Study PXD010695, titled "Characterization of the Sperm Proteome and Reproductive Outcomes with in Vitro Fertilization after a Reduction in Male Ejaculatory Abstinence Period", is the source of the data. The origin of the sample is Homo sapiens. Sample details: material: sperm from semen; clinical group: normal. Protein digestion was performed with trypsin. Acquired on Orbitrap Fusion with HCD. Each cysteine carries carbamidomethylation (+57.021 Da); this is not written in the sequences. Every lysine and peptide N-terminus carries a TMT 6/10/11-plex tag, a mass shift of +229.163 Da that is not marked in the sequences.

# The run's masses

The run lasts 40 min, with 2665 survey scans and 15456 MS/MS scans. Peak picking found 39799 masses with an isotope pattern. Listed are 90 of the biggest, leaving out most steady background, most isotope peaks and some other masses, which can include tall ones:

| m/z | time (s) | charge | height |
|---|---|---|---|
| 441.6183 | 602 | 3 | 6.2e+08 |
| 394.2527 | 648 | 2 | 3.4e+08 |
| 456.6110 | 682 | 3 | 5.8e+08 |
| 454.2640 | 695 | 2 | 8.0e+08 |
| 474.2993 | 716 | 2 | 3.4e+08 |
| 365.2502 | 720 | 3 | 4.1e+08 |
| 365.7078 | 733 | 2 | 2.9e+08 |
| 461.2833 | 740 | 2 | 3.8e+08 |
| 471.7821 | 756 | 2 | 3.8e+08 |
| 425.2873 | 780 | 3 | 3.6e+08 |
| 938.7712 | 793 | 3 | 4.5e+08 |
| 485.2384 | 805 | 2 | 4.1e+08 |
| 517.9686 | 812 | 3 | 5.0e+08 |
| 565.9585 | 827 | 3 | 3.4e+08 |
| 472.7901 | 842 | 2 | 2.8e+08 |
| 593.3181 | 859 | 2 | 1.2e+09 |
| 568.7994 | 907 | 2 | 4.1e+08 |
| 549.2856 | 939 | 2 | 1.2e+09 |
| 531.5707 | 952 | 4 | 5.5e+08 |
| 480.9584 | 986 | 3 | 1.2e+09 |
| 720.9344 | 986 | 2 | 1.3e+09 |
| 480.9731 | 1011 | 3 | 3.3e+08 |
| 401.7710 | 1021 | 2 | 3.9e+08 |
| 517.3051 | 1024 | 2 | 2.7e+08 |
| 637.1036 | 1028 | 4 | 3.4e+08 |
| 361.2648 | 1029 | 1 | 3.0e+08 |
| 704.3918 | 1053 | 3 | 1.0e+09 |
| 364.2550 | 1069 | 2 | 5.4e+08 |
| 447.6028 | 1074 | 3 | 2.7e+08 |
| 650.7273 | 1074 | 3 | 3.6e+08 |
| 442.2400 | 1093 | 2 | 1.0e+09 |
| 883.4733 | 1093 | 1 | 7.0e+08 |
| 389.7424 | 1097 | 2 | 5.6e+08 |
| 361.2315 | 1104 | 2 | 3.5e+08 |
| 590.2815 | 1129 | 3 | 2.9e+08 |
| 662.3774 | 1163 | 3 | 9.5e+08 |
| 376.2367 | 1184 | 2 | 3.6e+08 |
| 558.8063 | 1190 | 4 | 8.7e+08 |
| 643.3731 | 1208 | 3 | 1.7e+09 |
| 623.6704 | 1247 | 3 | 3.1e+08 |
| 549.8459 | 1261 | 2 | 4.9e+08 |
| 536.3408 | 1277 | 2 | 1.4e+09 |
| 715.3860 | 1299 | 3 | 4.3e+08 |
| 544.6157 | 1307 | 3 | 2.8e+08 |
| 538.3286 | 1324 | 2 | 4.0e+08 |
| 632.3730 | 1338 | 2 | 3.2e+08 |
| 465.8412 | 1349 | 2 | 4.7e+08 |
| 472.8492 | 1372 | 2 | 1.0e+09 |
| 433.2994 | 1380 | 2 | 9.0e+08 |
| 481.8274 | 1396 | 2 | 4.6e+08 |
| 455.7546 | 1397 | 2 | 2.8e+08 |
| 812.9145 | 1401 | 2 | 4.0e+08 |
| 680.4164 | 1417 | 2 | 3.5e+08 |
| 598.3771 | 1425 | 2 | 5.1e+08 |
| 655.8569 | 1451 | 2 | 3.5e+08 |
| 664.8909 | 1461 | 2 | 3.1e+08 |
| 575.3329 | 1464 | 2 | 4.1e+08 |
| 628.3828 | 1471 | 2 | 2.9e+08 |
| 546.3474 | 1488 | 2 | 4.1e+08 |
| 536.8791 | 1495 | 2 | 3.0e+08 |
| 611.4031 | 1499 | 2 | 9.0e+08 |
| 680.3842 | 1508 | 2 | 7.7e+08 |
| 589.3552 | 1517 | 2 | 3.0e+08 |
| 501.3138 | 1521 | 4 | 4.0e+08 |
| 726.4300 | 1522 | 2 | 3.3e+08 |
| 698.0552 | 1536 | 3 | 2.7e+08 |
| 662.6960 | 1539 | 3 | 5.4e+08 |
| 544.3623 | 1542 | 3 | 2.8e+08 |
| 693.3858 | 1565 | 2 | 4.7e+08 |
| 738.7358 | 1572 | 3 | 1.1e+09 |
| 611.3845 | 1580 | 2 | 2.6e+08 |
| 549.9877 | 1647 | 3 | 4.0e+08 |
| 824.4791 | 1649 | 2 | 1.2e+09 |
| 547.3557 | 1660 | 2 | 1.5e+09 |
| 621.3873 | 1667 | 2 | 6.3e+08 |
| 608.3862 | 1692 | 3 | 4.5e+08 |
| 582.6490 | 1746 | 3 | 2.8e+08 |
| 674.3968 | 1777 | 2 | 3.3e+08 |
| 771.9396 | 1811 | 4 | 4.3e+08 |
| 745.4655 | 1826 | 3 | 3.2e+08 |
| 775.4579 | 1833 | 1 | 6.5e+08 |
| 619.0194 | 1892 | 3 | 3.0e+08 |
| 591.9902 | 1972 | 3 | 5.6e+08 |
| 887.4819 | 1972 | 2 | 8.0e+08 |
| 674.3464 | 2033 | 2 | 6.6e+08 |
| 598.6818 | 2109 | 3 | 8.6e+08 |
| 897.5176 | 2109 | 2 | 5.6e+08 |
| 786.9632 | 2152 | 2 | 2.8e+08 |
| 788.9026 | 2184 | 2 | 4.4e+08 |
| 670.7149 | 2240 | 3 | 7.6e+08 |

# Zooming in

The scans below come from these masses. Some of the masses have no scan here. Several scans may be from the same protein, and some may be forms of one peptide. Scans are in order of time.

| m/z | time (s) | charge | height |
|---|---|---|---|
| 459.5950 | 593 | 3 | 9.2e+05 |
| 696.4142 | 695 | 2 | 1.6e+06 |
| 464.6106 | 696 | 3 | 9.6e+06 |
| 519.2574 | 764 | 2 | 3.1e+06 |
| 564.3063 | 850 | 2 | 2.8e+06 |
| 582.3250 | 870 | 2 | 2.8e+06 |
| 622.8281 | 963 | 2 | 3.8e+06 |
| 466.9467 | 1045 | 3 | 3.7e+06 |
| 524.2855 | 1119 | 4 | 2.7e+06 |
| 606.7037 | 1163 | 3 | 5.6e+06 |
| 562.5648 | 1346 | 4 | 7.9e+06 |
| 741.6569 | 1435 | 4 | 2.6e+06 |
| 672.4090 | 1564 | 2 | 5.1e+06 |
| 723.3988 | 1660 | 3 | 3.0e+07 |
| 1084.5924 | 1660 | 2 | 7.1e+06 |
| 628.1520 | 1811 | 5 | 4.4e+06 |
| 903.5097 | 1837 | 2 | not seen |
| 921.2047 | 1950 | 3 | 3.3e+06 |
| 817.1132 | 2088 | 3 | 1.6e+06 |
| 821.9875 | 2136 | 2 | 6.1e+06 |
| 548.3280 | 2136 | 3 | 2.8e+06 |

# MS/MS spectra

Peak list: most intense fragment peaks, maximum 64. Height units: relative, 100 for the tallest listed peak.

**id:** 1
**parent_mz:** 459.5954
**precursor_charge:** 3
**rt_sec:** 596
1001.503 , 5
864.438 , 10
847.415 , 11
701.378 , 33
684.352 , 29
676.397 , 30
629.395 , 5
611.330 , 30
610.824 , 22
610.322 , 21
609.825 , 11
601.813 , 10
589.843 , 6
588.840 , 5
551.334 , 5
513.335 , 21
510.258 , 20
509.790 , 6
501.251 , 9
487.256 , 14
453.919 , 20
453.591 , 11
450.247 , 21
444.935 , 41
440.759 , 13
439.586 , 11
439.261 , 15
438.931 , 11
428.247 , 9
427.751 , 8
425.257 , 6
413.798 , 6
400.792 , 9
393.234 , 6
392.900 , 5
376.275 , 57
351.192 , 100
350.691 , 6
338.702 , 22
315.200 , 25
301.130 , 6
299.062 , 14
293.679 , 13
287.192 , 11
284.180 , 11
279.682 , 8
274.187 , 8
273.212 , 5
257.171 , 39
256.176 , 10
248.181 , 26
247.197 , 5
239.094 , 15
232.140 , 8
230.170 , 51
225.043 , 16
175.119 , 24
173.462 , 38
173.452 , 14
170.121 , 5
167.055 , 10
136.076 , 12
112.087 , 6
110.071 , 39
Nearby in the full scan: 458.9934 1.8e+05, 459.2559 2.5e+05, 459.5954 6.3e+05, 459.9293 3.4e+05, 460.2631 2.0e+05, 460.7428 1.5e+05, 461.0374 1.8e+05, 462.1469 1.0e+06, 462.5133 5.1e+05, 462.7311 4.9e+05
What each peak is: 376.275 y1 +K, 513.335 y2 +H, 257.171 y2(2+), 676.397 y3 +Y, 338.702 y3(2+), 293.679 b3(2+) +RAE, 701.378 b4 +D, 351.192 b4(2+), 864.438 b5 +Y, 1001.503 b6 +H, 501.251 b6(2+), 487.256 y6-H2O(2+), 684.352 b4-NH3, 847.415 b5-NH3, 453.591 precursor-H2O(3+), 453.919 precursor-NH3(3+), 301.130 YH internal, 110.071 immonium H, 112.087 immonium R-NH3, 136.076 immonium Y, 230.170 cleaved tag
Potential peptides:
1) RAEDYHK (0.90)
From: Nuclear pore complex-interacting protein family member B15 (NPIPB15, A6NHN6) (or a close relative)

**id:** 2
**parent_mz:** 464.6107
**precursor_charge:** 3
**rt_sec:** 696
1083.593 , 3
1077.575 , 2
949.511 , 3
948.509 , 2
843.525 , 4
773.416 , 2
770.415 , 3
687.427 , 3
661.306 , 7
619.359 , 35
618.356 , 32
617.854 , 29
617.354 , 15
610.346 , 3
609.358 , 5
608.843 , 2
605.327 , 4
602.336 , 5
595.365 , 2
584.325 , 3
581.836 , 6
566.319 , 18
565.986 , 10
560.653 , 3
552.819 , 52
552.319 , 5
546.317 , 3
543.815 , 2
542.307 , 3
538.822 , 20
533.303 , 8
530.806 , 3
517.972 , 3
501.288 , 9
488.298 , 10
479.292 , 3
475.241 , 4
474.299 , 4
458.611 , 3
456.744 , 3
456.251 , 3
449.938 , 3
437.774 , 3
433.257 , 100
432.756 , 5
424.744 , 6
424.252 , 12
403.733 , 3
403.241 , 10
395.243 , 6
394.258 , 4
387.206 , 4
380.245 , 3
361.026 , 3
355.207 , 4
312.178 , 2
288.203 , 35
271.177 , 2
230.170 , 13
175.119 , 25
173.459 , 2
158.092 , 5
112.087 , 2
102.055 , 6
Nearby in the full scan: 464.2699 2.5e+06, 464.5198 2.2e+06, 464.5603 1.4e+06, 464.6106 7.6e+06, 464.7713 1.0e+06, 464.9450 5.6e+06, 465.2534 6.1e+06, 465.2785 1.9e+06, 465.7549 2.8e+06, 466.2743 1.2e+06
What each peak is: 175.119 y1 +R, 288.203 y2 +I, 605.327 y5 +STE, 546.317 y7(2+) +KE, 394.258 b3(2+) +AKE, 437.774 b4(2+) +S, 488.298 b5(2+) +T, 552.819 b6(2+) +E, 609.358 b7(2+) +I, 158.092 y1-NH3, 271.177 y2-NH3, 479.292 b5-H2O(2+), 543.815 b6-H2O(2+), 458.611 precursor-H2O(3+), 102.055 immonium E, 112.087 immonium R-NH3, 230.170 cleaved tag
Potential peptides:
1) AKESTEIR (0.90)
From: Cilia- and flagella- associated protein 210 (CFAP210, Q0VFZ6)

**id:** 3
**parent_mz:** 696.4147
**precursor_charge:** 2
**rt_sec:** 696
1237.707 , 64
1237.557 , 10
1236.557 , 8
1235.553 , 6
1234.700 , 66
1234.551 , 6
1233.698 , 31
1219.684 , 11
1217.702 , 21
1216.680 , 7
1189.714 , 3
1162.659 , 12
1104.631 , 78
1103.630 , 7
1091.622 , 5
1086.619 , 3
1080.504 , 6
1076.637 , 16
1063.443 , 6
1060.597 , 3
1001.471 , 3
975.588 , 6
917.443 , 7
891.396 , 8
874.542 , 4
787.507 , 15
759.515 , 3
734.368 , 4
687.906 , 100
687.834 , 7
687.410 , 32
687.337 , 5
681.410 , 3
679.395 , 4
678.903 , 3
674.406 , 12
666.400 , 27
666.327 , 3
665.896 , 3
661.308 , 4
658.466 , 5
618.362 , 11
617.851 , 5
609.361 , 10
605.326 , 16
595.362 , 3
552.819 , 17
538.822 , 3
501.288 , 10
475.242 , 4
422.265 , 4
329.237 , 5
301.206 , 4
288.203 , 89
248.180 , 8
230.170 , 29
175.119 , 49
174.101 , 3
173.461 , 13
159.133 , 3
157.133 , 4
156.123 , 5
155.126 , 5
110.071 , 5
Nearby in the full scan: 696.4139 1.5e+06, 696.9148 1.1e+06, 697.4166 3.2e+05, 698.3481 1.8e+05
The same neutral mass as scan 2, in a different charge state and at about the same time. The peaks in common include scan 2's b6(2+), b7(2+), y1, y2 and y5.
What each peak is: 175.119 y1 +R, 288.203 y2 +I, 605.326 y5 +STE, 734.368 y6 +E, 1091.622 y7 +K, 301.206 b1 +A, 658.466 b2 +K, 787.507 b3 +E, 874.542 b4 +S, 975.588 b5 +T, 1104.631 b6 +E, 552.819 b6(2+), 609.361 b7(2+) +I, 1086.619 b6-H2O, 759.515 a3, 1076.637 a6, 687.410 precursor-H2O(2+), 687.906 precursor-NH3(2+), 230.170 cleaved tag
Potential peptides:
1) AKESTEIR (0.99)
From: Cilia- and flagella- associated protein 210 (CFAP210, Q0VFZ6)

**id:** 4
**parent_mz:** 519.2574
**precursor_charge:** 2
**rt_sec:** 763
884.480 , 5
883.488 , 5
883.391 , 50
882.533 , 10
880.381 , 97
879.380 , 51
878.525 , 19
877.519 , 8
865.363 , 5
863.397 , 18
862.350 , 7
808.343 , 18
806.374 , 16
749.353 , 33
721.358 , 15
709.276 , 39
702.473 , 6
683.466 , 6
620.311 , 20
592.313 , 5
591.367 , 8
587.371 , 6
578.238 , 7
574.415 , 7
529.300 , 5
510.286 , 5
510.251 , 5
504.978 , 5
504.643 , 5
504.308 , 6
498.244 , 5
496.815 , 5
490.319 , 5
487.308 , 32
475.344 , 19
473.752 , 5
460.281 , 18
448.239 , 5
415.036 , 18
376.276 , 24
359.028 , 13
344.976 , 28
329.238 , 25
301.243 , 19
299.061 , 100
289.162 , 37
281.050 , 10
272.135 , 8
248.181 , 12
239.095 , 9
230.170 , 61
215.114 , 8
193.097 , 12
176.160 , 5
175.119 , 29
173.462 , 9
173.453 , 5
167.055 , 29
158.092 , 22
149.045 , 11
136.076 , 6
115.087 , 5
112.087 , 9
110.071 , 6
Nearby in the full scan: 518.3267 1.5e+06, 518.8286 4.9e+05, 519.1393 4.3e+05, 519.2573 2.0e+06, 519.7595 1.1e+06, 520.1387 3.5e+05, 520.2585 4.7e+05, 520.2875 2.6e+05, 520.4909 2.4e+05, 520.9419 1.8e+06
What each peak is: 175.119 y1 +R, 289.162 y3 +GG, 578.238 y5 +CE, 709.276 y6 +M, 329.238 b1 +V, 460.281 b2 +M, 620.311 b3 +C, 749.353 b4 +E, 806.374 b5 +G, 863.397 b6 +G, 158.092 y1-NH3, 215.114 y2-NH3, 272.135 y3-NH3, 301.243 a1, 592.313 a3, 721.358 a4, 510.251 precursor-H2O(2+), 112.087 immonium R-NH3, 230.170 cleaved tag
Potential peptides:
1) VMCEGGR (0.99)
From: Tyrosine-protein phosphatase non-receptor type 6 (PTPN6, P29350)

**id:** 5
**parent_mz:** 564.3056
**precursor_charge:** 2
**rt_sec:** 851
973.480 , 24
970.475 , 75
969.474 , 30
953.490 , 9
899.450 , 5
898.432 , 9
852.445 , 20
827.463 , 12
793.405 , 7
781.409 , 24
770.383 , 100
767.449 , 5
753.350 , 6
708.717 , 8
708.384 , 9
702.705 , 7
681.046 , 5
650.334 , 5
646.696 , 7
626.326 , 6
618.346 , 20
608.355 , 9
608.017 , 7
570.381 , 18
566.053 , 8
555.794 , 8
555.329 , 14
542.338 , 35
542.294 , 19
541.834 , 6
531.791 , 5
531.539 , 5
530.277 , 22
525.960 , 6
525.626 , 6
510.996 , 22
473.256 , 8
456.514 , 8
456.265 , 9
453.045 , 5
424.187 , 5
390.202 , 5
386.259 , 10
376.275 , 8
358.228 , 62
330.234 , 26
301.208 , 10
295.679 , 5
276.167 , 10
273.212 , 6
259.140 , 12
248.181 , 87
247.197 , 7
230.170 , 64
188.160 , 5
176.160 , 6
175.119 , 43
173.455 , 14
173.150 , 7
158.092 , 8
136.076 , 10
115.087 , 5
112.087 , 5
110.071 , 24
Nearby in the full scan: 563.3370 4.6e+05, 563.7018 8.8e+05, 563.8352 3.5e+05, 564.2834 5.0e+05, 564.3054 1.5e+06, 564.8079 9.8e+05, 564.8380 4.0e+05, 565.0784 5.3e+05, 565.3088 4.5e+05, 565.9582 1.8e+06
What each peak is: 175.119 y1 +R, 276.167 y2 +T, 770.383 y6, 358.228 b1 +Q, 618.346 b3 +PY, 781.409 b4 +Y, 852.445 b5 +A, 953.490 b6 +T, 158.092 y1-NH3, 259.140 y2-NH3, 753.350 y6-NH3, 330.234 a1, 555.794 precursor-NH3(2+), 424.187 PYY internal, 112.087 immonium R-NH3, 136.076 immonium Y, 230.170 cleaved tag
Potential peptides:
1) QPYYATR (0.99)
From: Tyrosine-protein phosphatase non-receptor type 6 (PTPN6, P29350)

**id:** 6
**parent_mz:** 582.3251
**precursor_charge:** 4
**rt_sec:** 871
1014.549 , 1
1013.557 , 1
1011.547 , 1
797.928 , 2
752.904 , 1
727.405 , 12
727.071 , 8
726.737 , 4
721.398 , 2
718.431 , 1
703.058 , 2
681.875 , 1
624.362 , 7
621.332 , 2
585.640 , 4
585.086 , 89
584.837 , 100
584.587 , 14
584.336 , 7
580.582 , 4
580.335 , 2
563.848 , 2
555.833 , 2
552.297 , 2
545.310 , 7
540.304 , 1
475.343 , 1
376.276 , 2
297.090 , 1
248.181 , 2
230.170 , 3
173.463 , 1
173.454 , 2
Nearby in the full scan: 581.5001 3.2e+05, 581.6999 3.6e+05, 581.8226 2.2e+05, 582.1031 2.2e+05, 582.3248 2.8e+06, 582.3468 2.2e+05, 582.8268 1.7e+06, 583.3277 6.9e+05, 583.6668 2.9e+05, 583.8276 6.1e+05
What each peak is: -
Potential peptides: no peptide assigned

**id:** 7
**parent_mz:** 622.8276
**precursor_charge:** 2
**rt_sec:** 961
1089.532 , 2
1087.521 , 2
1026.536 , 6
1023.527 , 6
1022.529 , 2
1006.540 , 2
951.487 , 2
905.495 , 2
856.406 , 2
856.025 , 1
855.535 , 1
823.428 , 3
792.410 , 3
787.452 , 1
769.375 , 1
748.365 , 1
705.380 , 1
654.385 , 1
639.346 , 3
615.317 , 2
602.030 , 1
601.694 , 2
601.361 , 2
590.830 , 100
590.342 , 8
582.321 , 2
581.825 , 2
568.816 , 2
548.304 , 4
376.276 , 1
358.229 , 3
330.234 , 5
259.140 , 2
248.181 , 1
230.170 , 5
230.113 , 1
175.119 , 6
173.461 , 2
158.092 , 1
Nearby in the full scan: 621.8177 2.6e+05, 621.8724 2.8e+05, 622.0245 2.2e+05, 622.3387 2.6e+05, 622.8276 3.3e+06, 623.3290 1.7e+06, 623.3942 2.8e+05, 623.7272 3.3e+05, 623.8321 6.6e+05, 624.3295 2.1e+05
What each peak is: 175.119 y1 +R, 639.346 y5, 358.229 b1 +Q, 769.375 b4 +M(ox)TY, 856.406 b5 +S, 158.092 y1-NH3, 259.140 y2-NH3, 823.428 y7-CH4SO, 705.380 b4-CH4SO, 792.410 b5-CH4SO, 905.495 b6-CH4SO, 951.487 b6-H2O, 1006.540 b7-CH4SO, 330.234 a1, 590.830 precursor-CH4SO(2+), 230.170 cleaved tag
Potential peptides:
1) QM(ox)TYSLTR (0.90)
From: Mitochondrial dicarboxylate carrier (SLC25A10, Q9UBX3)

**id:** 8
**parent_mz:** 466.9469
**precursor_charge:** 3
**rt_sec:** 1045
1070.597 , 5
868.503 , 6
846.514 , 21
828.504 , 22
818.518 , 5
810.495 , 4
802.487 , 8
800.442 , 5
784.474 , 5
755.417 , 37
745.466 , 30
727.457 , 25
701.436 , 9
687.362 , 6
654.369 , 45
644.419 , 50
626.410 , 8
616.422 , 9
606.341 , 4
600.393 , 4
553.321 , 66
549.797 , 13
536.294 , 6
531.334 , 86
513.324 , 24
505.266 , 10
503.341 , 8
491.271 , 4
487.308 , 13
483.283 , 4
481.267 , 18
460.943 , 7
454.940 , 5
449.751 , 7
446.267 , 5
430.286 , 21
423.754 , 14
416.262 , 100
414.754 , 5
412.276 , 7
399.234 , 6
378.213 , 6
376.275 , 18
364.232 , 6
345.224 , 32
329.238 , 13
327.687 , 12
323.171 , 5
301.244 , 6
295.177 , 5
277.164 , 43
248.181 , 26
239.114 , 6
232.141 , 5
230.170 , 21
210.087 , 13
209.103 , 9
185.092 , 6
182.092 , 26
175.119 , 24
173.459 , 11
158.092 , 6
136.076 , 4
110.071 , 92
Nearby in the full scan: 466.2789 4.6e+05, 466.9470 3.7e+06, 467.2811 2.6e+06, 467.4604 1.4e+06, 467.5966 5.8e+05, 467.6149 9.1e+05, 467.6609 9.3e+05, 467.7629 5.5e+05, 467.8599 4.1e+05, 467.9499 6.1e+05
What each peak is: 175.119 y1 +R, 345.224 y3 +GI, 416.262 y4 +A, 553.321 y5 +H, 277.164 y5(2+), 654.369 y6 +T, 327.687 y6(2+), 755.417 y7 +T, 378.213 y7(2+), 868.503 y8 +L, 1070.597 y10 +TT, 329.238 b1 +V, 430.286 b2 +T, 531.334 b3 +T, 644.419 b4 +L, 745.466 b5 +T, 846.514 b6 +T, 158.092 y1-NH3, 399.234 y4-NH3, 536.294 y5-NH3, 412.276 b2-H2O, 513.324 b3-H2O, 626.410 b4-H2O, 727.457 b5-H2O, 828.504 b6-H2O, 483.283 b7-H2O(2+), 301.244 a1, 503.341 a3, 616.422 a4, 818.518 a6, 460.943 precursor-H2O(3+), 209.103 HA internal, 239.114 TH internal, 110.071 immonium H, 230.170 cleaved tag
Potential peptides:
1) VTTLTTHAGIR (0.99)
From: Cytoplasmic dynein 2 heavy chain 1 (DYNC2H1, Q8NCM8)

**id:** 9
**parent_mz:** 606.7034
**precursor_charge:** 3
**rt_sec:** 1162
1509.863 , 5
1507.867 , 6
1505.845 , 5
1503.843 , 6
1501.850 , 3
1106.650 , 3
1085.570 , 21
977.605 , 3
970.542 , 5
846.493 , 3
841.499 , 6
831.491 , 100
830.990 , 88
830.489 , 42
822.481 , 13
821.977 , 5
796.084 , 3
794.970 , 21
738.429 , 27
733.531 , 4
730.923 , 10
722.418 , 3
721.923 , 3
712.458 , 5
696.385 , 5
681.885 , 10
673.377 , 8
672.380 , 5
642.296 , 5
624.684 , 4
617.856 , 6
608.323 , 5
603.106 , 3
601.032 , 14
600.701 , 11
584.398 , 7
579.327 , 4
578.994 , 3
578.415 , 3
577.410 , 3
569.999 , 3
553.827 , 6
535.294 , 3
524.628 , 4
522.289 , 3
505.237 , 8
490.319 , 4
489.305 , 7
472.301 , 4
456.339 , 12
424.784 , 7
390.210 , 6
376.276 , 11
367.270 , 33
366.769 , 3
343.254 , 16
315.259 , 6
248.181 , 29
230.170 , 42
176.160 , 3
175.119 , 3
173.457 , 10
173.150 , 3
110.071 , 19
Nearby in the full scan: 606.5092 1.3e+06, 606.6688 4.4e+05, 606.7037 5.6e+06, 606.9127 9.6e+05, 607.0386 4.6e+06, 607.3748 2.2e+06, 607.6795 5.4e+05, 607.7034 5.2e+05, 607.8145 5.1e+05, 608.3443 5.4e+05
What each peak is: 376.276 y1 +K, 733.531 y2 +K, 367.270 y2(2+), 424.784 y3(2+) +D, 977.605 y4 +E, 489.305 y4(2+), 1106.650 y5 +E, 553.827 y5(2+), 617.856 y6(2+) +Q, 681.885 y7(2+) +Q, 738.429 y8(2+) +L, 343.254 b1 +L, 456.339 b2 +L, 584.398 b3 +Q, 712.458 b4 +Q, 841.499 b5 +E, 970.542 b6 +E, 1085.570 b7 +D, 721.923 b8(2+) +K, 673.377 y7-NH3(2+), 315.259 a1, 600.701 precursor-H2O(3+), 601.032 precursor-NH3(3+), 230.170 cleaved tag, 722.418 b8(2+)+i
Potential peptides:
1) LLQQEEDKK (0.99)
From: Cytoplasmic dynein 2 heavy chain 1 (DYNC2H1, Q8NCM8)

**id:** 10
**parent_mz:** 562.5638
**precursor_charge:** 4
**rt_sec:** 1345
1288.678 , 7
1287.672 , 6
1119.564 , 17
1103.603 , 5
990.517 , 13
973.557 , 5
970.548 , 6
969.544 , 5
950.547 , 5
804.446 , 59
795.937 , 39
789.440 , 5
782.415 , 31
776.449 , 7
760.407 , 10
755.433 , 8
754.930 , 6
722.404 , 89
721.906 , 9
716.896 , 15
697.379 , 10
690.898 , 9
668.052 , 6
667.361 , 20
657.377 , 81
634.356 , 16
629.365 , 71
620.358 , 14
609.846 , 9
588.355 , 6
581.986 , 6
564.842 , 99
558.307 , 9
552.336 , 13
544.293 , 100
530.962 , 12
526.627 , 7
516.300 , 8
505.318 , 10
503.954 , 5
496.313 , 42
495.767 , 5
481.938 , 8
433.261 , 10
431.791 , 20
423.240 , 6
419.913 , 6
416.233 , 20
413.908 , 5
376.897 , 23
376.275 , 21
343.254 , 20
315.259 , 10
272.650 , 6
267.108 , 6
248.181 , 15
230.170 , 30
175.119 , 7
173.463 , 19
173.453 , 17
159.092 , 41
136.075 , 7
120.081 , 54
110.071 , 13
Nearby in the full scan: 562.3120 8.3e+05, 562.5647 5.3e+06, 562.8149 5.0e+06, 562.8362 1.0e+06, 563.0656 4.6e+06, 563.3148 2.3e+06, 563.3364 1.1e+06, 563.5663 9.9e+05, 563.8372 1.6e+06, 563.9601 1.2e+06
What each peak is: 376.275 y1 +K, 505.318 y2 +E, 431.791 y3(2+) +K, 496.313 y4(2+) +E, 564.842 y5(2+) +H, 376.897 y5(3+), 629.365 y6(2+) +E, 419.913 y6(3+), 722.404 y7(2+) +W, 481.938 y7(3+), 795.937 y8(2+) +F, 530.962 y8(3+), 416.233 b2 +AD, 544.293 b3 +Q, 657.377 b4 +I, 804.446 b5 +F, 990.517 b6 +W, 1119.564 b7 +E, 620.358 y6-H2O(2+), 516.300 a3, 776.449 a5, 558.307 precursor-NH3(4+), 267.108 EH internal, 110.071 immonium H, 120.081 immonium F, 159.092 immonium W, 230.170 cleaved tag
Potential peptides:
1) ADQIFWEHEKEK (0.99)
From: Cilia- and flagella- associated protein 210 (CFAP210, Q0VFZ6)

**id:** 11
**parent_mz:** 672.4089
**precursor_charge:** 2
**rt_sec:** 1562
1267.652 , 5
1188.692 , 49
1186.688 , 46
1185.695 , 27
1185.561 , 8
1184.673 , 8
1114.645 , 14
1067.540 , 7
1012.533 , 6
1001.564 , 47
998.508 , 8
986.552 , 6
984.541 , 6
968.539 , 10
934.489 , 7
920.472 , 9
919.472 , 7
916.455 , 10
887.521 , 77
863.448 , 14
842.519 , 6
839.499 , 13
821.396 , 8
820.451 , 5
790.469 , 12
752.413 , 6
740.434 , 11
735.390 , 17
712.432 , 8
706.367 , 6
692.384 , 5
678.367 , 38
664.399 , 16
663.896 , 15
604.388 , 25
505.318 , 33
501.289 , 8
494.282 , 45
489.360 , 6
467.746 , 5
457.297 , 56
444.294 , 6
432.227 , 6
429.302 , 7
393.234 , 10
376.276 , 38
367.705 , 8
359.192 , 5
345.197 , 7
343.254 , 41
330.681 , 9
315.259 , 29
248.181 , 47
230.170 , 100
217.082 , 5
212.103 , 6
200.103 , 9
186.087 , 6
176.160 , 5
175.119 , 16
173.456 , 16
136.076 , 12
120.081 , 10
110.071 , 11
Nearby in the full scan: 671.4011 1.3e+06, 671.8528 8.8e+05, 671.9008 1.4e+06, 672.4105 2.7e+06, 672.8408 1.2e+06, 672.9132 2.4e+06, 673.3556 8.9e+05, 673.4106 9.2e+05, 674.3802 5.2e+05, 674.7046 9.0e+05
What each peak is: 376.276 y1 +K, 505.318 y2 +E, 604.388 y3 +V, 790.469 y4 +W, 887.521 y5 +P, 1001.564 y6 +N, 501.289 y6(2+), 343.254 b1 +I, 457.297 b2 +N, 740.434 b4 +PW, 839.499 b5 +V, 968.539 b6 +E, 984.541 y6-NH3, 315.259 a1, 429.302 a2, 712.432 a4, 663.896 precursor-NH3(2+), 230.170 cleaved tag, 664.399 precursor-NH3(2+)+i
Potential peptides:
1) INPWVEK (0.99)
From: Nuclear pore complex-interacting protein family member B15 (NPIPB15, A6NHN6)

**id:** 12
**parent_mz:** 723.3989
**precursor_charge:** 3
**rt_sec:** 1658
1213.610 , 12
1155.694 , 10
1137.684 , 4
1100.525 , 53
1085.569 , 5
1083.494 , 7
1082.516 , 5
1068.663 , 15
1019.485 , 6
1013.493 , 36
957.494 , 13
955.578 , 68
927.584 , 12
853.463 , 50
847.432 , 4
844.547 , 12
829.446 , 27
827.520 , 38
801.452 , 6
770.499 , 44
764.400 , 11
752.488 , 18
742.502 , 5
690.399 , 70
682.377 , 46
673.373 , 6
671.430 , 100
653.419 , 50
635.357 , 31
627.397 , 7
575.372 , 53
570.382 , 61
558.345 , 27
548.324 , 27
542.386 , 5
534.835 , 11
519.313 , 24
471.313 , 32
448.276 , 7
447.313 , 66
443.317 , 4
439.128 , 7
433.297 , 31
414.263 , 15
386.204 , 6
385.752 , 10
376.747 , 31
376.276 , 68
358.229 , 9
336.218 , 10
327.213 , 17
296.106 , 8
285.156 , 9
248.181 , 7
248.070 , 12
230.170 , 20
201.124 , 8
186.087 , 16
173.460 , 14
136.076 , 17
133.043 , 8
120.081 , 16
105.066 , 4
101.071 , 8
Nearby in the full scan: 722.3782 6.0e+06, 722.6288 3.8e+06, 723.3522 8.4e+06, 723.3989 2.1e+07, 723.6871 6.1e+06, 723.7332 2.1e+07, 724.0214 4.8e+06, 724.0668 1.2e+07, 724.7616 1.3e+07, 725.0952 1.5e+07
What each peak is: 376.276 y1 +K, 447.313 y2 +A, 575.372 y3 +Q, 690.399 y4 +D, 853.463 y5 +Y, 1013.493 y6 +C, 1100.525 y7 +S, 1213.610 y8 +L, 358.229 b2 +GA, 471.313 b3 +L, 570.382 b4 +V, 671.430 b5 +T, 770.499 b6 +V, 827.520 b7 +G, 955.578 b8 +Q, 1068.663 b9 +L, 1155.694 b10 +S, 558.345 y3-NH3, 673.373 y4-NH3, 1082.516 y7-H2O, 1083.494 y7-NH3, 653.419 b5-H2O, 752.488 b6-H2O, 1137.684 b10-H2O, 443.317 a3, 542.386 a4, 742.502 a6, 927.584 a8, 186.087 GQ internal, 201.124 VT internal, 248.070 SC internal, 285.156 VGQ internal, 386.204 TVGQ internal, 439.128 CYD internal, 101.071 immonium Q, 133.043 immonium C(cam), 136.076 immonium Y, 230.170 cleaved tag
Potential peptides:
1) GALVTVGQLSCYDQAK (0.99)
From: Mitochondrial dicarboxylate carrier (SLC25A10, Q9UBX3)

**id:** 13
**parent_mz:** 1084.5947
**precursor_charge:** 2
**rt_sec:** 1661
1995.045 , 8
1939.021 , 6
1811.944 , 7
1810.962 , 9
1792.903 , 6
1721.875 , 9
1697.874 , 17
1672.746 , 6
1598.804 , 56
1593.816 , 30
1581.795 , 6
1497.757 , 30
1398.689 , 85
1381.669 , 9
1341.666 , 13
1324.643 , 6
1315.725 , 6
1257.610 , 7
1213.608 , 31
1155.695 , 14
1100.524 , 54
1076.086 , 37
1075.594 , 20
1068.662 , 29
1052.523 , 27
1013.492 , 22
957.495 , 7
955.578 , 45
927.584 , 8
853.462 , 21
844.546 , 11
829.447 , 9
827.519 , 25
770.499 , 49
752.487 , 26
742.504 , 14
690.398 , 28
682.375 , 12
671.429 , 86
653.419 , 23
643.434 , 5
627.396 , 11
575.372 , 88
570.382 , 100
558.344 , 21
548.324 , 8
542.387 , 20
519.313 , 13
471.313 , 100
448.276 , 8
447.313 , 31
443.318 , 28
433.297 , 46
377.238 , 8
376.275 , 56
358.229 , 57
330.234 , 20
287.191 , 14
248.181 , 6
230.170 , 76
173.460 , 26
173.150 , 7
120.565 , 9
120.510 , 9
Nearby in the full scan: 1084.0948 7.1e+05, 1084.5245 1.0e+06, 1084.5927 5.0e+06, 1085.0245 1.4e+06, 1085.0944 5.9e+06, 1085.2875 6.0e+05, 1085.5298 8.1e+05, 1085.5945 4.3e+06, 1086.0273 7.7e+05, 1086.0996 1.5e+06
Same neutral mass as scan 12, in a different charge state and at about the same time. The peaks in common include scan 12's y1, y2, y3, y4, y5, y6, y7 and y8.
What each peak is: 376.275 y1 +K, 447.313 y2 +A, 575.372 y3 +Q, 690.398 y4 +D, 853.462 y5 +Y, 1013.492 y6 +C, 1100.524 y7 +S, 1213.608 y8 +L, 1341.666 y9 +Q, 1398.689 y10 +G, 1497.757 y11 +V, 1598.804 y12 +T, 1697.874 y13 +V, 1810.962 y14 +L, 287.191 b1 +G, 358.229 b2 +A, 471.313 b3 +L, 570.382 b4 +V, 671.429 b5 +T, 770.499 b6 +V, 827.519 b7 +G, 955.578 b8 +Q, 1068.662 b9 +L, 1155.695 b10 +S, 1315.725 b11 +C, 1593.816 b13 +YD, 1721.875 b14 +Q, 1792.903 b15 +A, 558.344 y3-NH3, 1324.643 y9-NH3, 1381.669 y10-NH3, 653.419 b5-H2O, 752.487 b6-H2O, 330.234 a2, 443.318 a3, 542.387 a4, 643.434 a5, 742.504 a6, 927.584 a8, 1075.594 precursor-H2O(2+), 1076.086 precursor-NH3(2+), 230.170 cleaved tag
Potential peptides:
1) GALVTVGQLSCYDQAK (0.99)
From: Mitochondrial dicarboxylate carrier (SLC25A10, Q9UBX3)

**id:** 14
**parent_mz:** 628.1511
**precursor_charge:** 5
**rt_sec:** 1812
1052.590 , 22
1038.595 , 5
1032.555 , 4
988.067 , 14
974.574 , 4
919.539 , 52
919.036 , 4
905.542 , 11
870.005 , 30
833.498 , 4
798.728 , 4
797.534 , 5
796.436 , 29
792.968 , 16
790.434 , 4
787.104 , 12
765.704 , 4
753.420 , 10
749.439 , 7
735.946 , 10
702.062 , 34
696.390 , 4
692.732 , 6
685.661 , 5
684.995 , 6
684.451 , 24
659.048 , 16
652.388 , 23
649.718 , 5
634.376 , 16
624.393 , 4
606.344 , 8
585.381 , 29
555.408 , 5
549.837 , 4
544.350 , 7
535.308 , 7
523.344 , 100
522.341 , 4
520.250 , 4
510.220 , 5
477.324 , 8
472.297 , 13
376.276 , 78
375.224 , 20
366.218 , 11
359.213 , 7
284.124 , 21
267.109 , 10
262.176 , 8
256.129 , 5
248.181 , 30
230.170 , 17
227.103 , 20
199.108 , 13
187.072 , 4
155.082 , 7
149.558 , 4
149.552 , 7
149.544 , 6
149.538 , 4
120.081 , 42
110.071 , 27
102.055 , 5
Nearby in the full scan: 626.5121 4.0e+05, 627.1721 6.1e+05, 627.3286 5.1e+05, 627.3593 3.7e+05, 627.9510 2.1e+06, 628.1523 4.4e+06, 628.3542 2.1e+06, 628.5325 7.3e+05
What each peak is: -
Potential peptides: no peptide assigned

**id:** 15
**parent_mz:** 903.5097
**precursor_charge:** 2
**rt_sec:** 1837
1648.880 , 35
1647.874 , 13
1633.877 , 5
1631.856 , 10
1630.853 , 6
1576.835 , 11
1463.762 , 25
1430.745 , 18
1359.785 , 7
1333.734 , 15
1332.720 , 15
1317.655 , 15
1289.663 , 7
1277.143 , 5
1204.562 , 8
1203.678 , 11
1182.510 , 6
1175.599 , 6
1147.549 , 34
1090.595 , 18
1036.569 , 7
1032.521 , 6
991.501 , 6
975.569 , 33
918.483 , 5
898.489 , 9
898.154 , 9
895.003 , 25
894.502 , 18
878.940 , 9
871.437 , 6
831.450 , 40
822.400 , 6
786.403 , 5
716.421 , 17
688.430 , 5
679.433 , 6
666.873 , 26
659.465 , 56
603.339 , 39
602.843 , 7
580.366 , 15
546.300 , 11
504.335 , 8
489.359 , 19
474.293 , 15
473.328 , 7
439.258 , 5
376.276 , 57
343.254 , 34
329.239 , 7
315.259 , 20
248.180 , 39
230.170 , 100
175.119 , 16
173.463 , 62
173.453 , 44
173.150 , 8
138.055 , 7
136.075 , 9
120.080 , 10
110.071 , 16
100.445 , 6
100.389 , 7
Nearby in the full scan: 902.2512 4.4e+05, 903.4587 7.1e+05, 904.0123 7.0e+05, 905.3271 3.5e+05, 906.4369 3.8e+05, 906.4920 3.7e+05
What each peak is: 376.276 y1 +K, 489.359 y2 +L, 659.465 y4 +GL, 975.569 y7 +SND, 1090.595 y8 +D, 1203.678 y9 +L, 1332.720 y10 +E, 1463.762 y11 +M, 343.254 b1 +I, 474.293 b2 +M, 603.339 b3 +E, 716.421 b4 +L, 831.450 b5 +D, 918.483 b6 +S, 1032.521 b7 +N, 1147.549 b8 +D, 1204.562 b9 +G, 1317.655 b10 +L, 1430.745 b11 +L, 315.259 a1, 688.430 a4, 1289.663 a10, 894.502 precursor-H2O(2+), 230.170 cleaved tag, 895.003 precursor-H2O(2+)+i, 1333.734 y10+i
Potential peptides:
1) IMELDSNDGLLK (0.99)
From: Cytoplasmic dynein 2 heavy chain 1 (DYNC2H1, Q8NCM8)

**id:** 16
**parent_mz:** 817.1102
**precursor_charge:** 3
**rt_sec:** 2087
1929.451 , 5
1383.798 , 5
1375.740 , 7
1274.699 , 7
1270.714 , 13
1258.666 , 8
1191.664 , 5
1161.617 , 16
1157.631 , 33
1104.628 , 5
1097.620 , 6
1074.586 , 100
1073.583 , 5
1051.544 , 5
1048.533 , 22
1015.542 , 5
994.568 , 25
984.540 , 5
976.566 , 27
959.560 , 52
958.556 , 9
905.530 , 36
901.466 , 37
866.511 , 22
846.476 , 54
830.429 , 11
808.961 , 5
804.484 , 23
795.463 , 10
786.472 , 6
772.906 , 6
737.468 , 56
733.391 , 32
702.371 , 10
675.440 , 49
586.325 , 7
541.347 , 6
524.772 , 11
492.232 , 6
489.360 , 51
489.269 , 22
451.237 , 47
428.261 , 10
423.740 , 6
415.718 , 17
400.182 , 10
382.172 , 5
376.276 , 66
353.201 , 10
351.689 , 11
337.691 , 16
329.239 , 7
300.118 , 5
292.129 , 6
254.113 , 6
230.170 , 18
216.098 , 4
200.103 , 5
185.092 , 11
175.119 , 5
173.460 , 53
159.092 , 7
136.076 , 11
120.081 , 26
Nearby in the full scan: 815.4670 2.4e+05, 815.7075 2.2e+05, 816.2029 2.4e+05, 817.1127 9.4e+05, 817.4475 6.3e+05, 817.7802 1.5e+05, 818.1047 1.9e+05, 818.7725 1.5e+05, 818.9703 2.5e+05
What each peak is: 376.276 y1 +K, 489.360 y2 +L, 675.440 y3 +W, 804.484 y4 +E, 905.530 y5 +T, 976.566 y6 +A, 1104.628 y7 +Q, 1191.664 y8 +S, 1375.740 y10 +PS, 329.239 b1 +V, 489.269 b2 +C, 586.325 b3 +P, 733.391 b4 +F, 846.476 b5 +L, 959.560 b6 +I, 1074.586 b7 +D, 1258.666 b9 +PS, 786.472 y4-H2O, 958.556 y6-H2O, 185.092 PS internal, 200.103 QA internal, 216.098 SQ internal, 300.118 DPS internal, 400.182 PSSQ internal, 120.081 immonium F, 159.092 immonium W, 230.170 cleaved tag
Potential peptides:
1) VCPFLIDPSSQATEWLK (0.99)
From: Cytoplasmic dynein 2 heavy chain 1 (DYNC2H1, Q8NCM8)

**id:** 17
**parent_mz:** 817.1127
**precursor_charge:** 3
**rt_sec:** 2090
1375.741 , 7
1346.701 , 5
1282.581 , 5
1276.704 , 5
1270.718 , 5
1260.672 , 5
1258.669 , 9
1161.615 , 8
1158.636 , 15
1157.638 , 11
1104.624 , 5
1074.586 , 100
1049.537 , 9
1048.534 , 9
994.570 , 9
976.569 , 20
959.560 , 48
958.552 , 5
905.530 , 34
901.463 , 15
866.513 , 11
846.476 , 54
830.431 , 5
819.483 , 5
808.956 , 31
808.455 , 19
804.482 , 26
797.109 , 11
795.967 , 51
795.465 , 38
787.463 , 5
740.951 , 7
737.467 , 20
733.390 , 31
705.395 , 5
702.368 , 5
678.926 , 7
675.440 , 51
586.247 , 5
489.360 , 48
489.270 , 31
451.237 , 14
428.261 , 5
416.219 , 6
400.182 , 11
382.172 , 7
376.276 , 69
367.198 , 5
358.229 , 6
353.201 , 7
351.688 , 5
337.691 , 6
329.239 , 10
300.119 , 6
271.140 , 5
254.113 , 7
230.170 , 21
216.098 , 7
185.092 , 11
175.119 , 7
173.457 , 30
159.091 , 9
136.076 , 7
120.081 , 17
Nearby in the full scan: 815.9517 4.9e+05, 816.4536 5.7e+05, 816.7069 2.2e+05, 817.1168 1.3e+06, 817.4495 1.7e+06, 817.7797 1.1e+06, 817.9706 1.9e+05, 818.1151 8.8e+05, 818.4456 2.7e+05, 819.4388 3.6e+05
Same precursor as scan 16 and at about the same time. Shared peaks include that scan's y1, y2, y3, y4, y5, y6, y7 and y10.
What each peak is: 376.276 y1 +K, 489.360 y2 +L, 675.440 y3 +W, 804.482 y4 +E, 905.530 y5 +T, 976.569 y6 +A, 1104.624 y7 +Q, 1375.741 y10 +PSS, 329.239 b1 +V, 489.270 b2 +C, 733.390 b4 +PF, 846.476 b5 +L, 959.560 b6 +I, 1074.586 b7 +D, 1258.669 b9 +PS, 787.463 y4-NH3, 958.552 y6-H2O, 1260.672 y9-H2O, 705.395 a4, 185.092 PS internal, 216.098 SQ internal, 300.119 DPS internal, 400.182 PSSQ internal, 120.081 immonium F, 159.091 immonium W, 230.170 cleaved tag
Potential peptides:
1) VCPFLIDPSSQATEWLK (0.99)
From: Cytoplasmic dynein 2 heavy chain 1 (DYNC2H1, Q8NCM8)

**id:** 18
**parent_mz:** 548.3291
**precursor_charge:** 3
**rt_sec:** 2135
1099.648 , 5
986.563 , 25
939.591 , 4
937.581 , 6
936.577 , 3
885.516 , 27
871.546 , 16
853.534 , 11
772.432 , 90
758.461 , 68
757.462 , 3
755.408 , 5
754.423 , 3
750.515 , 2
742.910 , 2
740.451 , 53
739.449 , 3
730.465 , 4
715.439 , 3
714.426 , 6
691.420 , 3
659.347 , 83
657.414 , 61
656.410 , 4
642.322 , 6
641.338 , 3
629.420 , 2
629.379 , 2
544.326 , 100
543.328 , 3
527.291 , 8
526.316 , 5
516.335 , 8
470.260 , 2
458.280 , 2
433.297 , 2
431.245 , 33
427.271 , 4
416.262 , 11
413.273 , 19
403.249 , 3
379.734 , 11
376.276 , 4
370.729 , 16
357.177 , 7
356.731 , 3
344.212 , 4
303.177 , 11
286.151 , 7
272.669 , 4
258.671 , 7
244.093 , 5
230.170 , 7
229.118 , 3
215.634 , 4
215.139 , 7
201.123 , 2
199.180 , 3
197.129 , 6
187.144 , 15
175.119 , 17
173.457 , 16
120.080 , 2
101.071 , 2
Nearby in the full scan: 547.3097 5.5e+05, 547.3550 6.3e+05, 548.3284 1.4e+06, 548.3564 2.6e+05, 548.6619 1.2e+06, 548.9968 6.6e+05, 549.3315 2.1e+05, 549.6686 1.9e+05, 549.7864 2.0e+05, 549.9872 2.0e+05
What each peak is: 175.119 y1 +R, 303.177 y2 +Q, 416.262 y3 +L, 659.347 y5 +DQ, 772.432 y6 +L, 885.516 y7 +I, 986.563 y8 +T, 344.212 b1 +N, 431.245 b2 +S, 544.326 b3 +L, 657.414 b4 +L, 758.461 b5 +T, 871.546 b6 +I, 1099.648 b8 +LD, 286.151 y2-NH3, 527.291 y4-NH3, 641.338 y5-H2O, 642.322 y5-NH3, 754.423 y6-H2O, 755.408 y6-NH3, 526.316 b3-H2O, 740.451 b5-H2O, 853.534 b6-H2O, 403.249 a2, 516.335 a3, 629.420 a4, 730.465 a5, 187.144 LT-CO internal, 197.129 LT-H2O internal, 201.123 SL internal, 215.139 LT internal, 229.118 LD internal, 244.093 DQ internal, 357.177 LDQ internal, 470.260 ILDQ internal, 101.071 immonium Q, 230.170 cleaved tag
Potential peptides:
1) NSLLTILDQLQR (0.99)
From: Cytoplasmic dynein 2 heavy chain 1 (DYNC2H1, Q8NCM8)

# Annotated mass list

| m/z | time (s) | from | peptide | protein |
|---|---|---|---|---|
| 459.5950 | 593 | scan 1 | RAEDYHK | NPIPB15 (or a close relative) |
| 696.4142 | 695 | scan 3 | AKESTEIR | CFAP210 |
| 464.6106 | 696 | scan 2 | AKESTEIR | CFAP210 |
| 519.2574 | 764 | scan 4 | VMCEGGR | PTPN6 |
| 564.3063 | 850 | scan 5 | QPYYATR | PTPN6 |
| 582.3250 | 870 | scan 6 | not assigned | - |
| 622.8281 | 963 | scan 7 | QM(ox)TYSLTR | SLC25A10 |
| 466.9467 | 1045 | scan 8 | VTTLTTHAGIR | DYNC2H1 |
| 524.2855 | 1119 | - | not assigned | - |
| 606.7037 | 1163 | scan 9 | LLQQEEDKK | DYNC2H1 |
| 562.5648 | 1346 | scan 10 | ADQIFWEHEKEK | CFAP210 |
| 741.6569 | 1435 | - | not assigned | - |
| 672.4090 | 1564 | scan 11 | INPWVEK | NPIPB15 |
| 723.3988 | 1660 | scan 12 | GALVTVGQLSCYDQAK | SLC25A10 |
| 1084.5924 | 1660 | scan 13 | GALVTVGQLSCYDQAK | SLC25A10 |
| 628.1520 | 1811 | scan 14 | not assigned | - |
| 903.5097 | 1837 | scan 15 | IMELDSNDGLLK | DYNC2H1 |
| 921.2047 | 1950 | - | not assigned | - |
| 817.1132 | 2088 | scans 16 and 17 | VCPFLIDPSSQATEWLK | DYNC2H1 |
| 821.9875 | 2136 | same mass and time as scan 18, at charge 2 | NSLLTILDQLQR | DYNC2H1 |
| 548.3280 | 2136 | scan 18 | NSLLTILDQLQR | DYNC2H1 |

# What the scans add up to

- Scans 1 and 11: 2 peptides of Nuclear pore complex-interacting protein family member B15 (NPIPB15, A6NHN6). These scans cover residues 194-200 and 421-427 of its 443 residues. 1 of the peptides could also come from a close relative.
- Scans 2, 3 and 10: 2 peptides of Cilia- and flagella- associated protein 210 (CFAP210, Q0VFZ6). These scans cover residues 18-25 and 409-420 of its 552 residues.
- Scans 4 and 5: 2 peptides of Tyrosine-protein phosphatase non-receptor type 6 (PTPN6, P29350). These scans cover residues 169-175 and 211-217 of its 595 residues.
- Scans 7, 12 and 13: 2 peptides of Mitochondrial dicarboxylate carrier (SLC25A10, Q9UBX3). These scans cover residues 71-78 and 171-186 of its 287 residues.
- Scans 8, 9, 15, 16, 17 and 18: 5 peptides of Cytoplasmic dynein 2 heavy chain 1 (DYNC2H1, Q8NCM8). These scans cover residues 561-572, 1388-1410, 3276-3292 and 3422-3430 of its 4307 residues.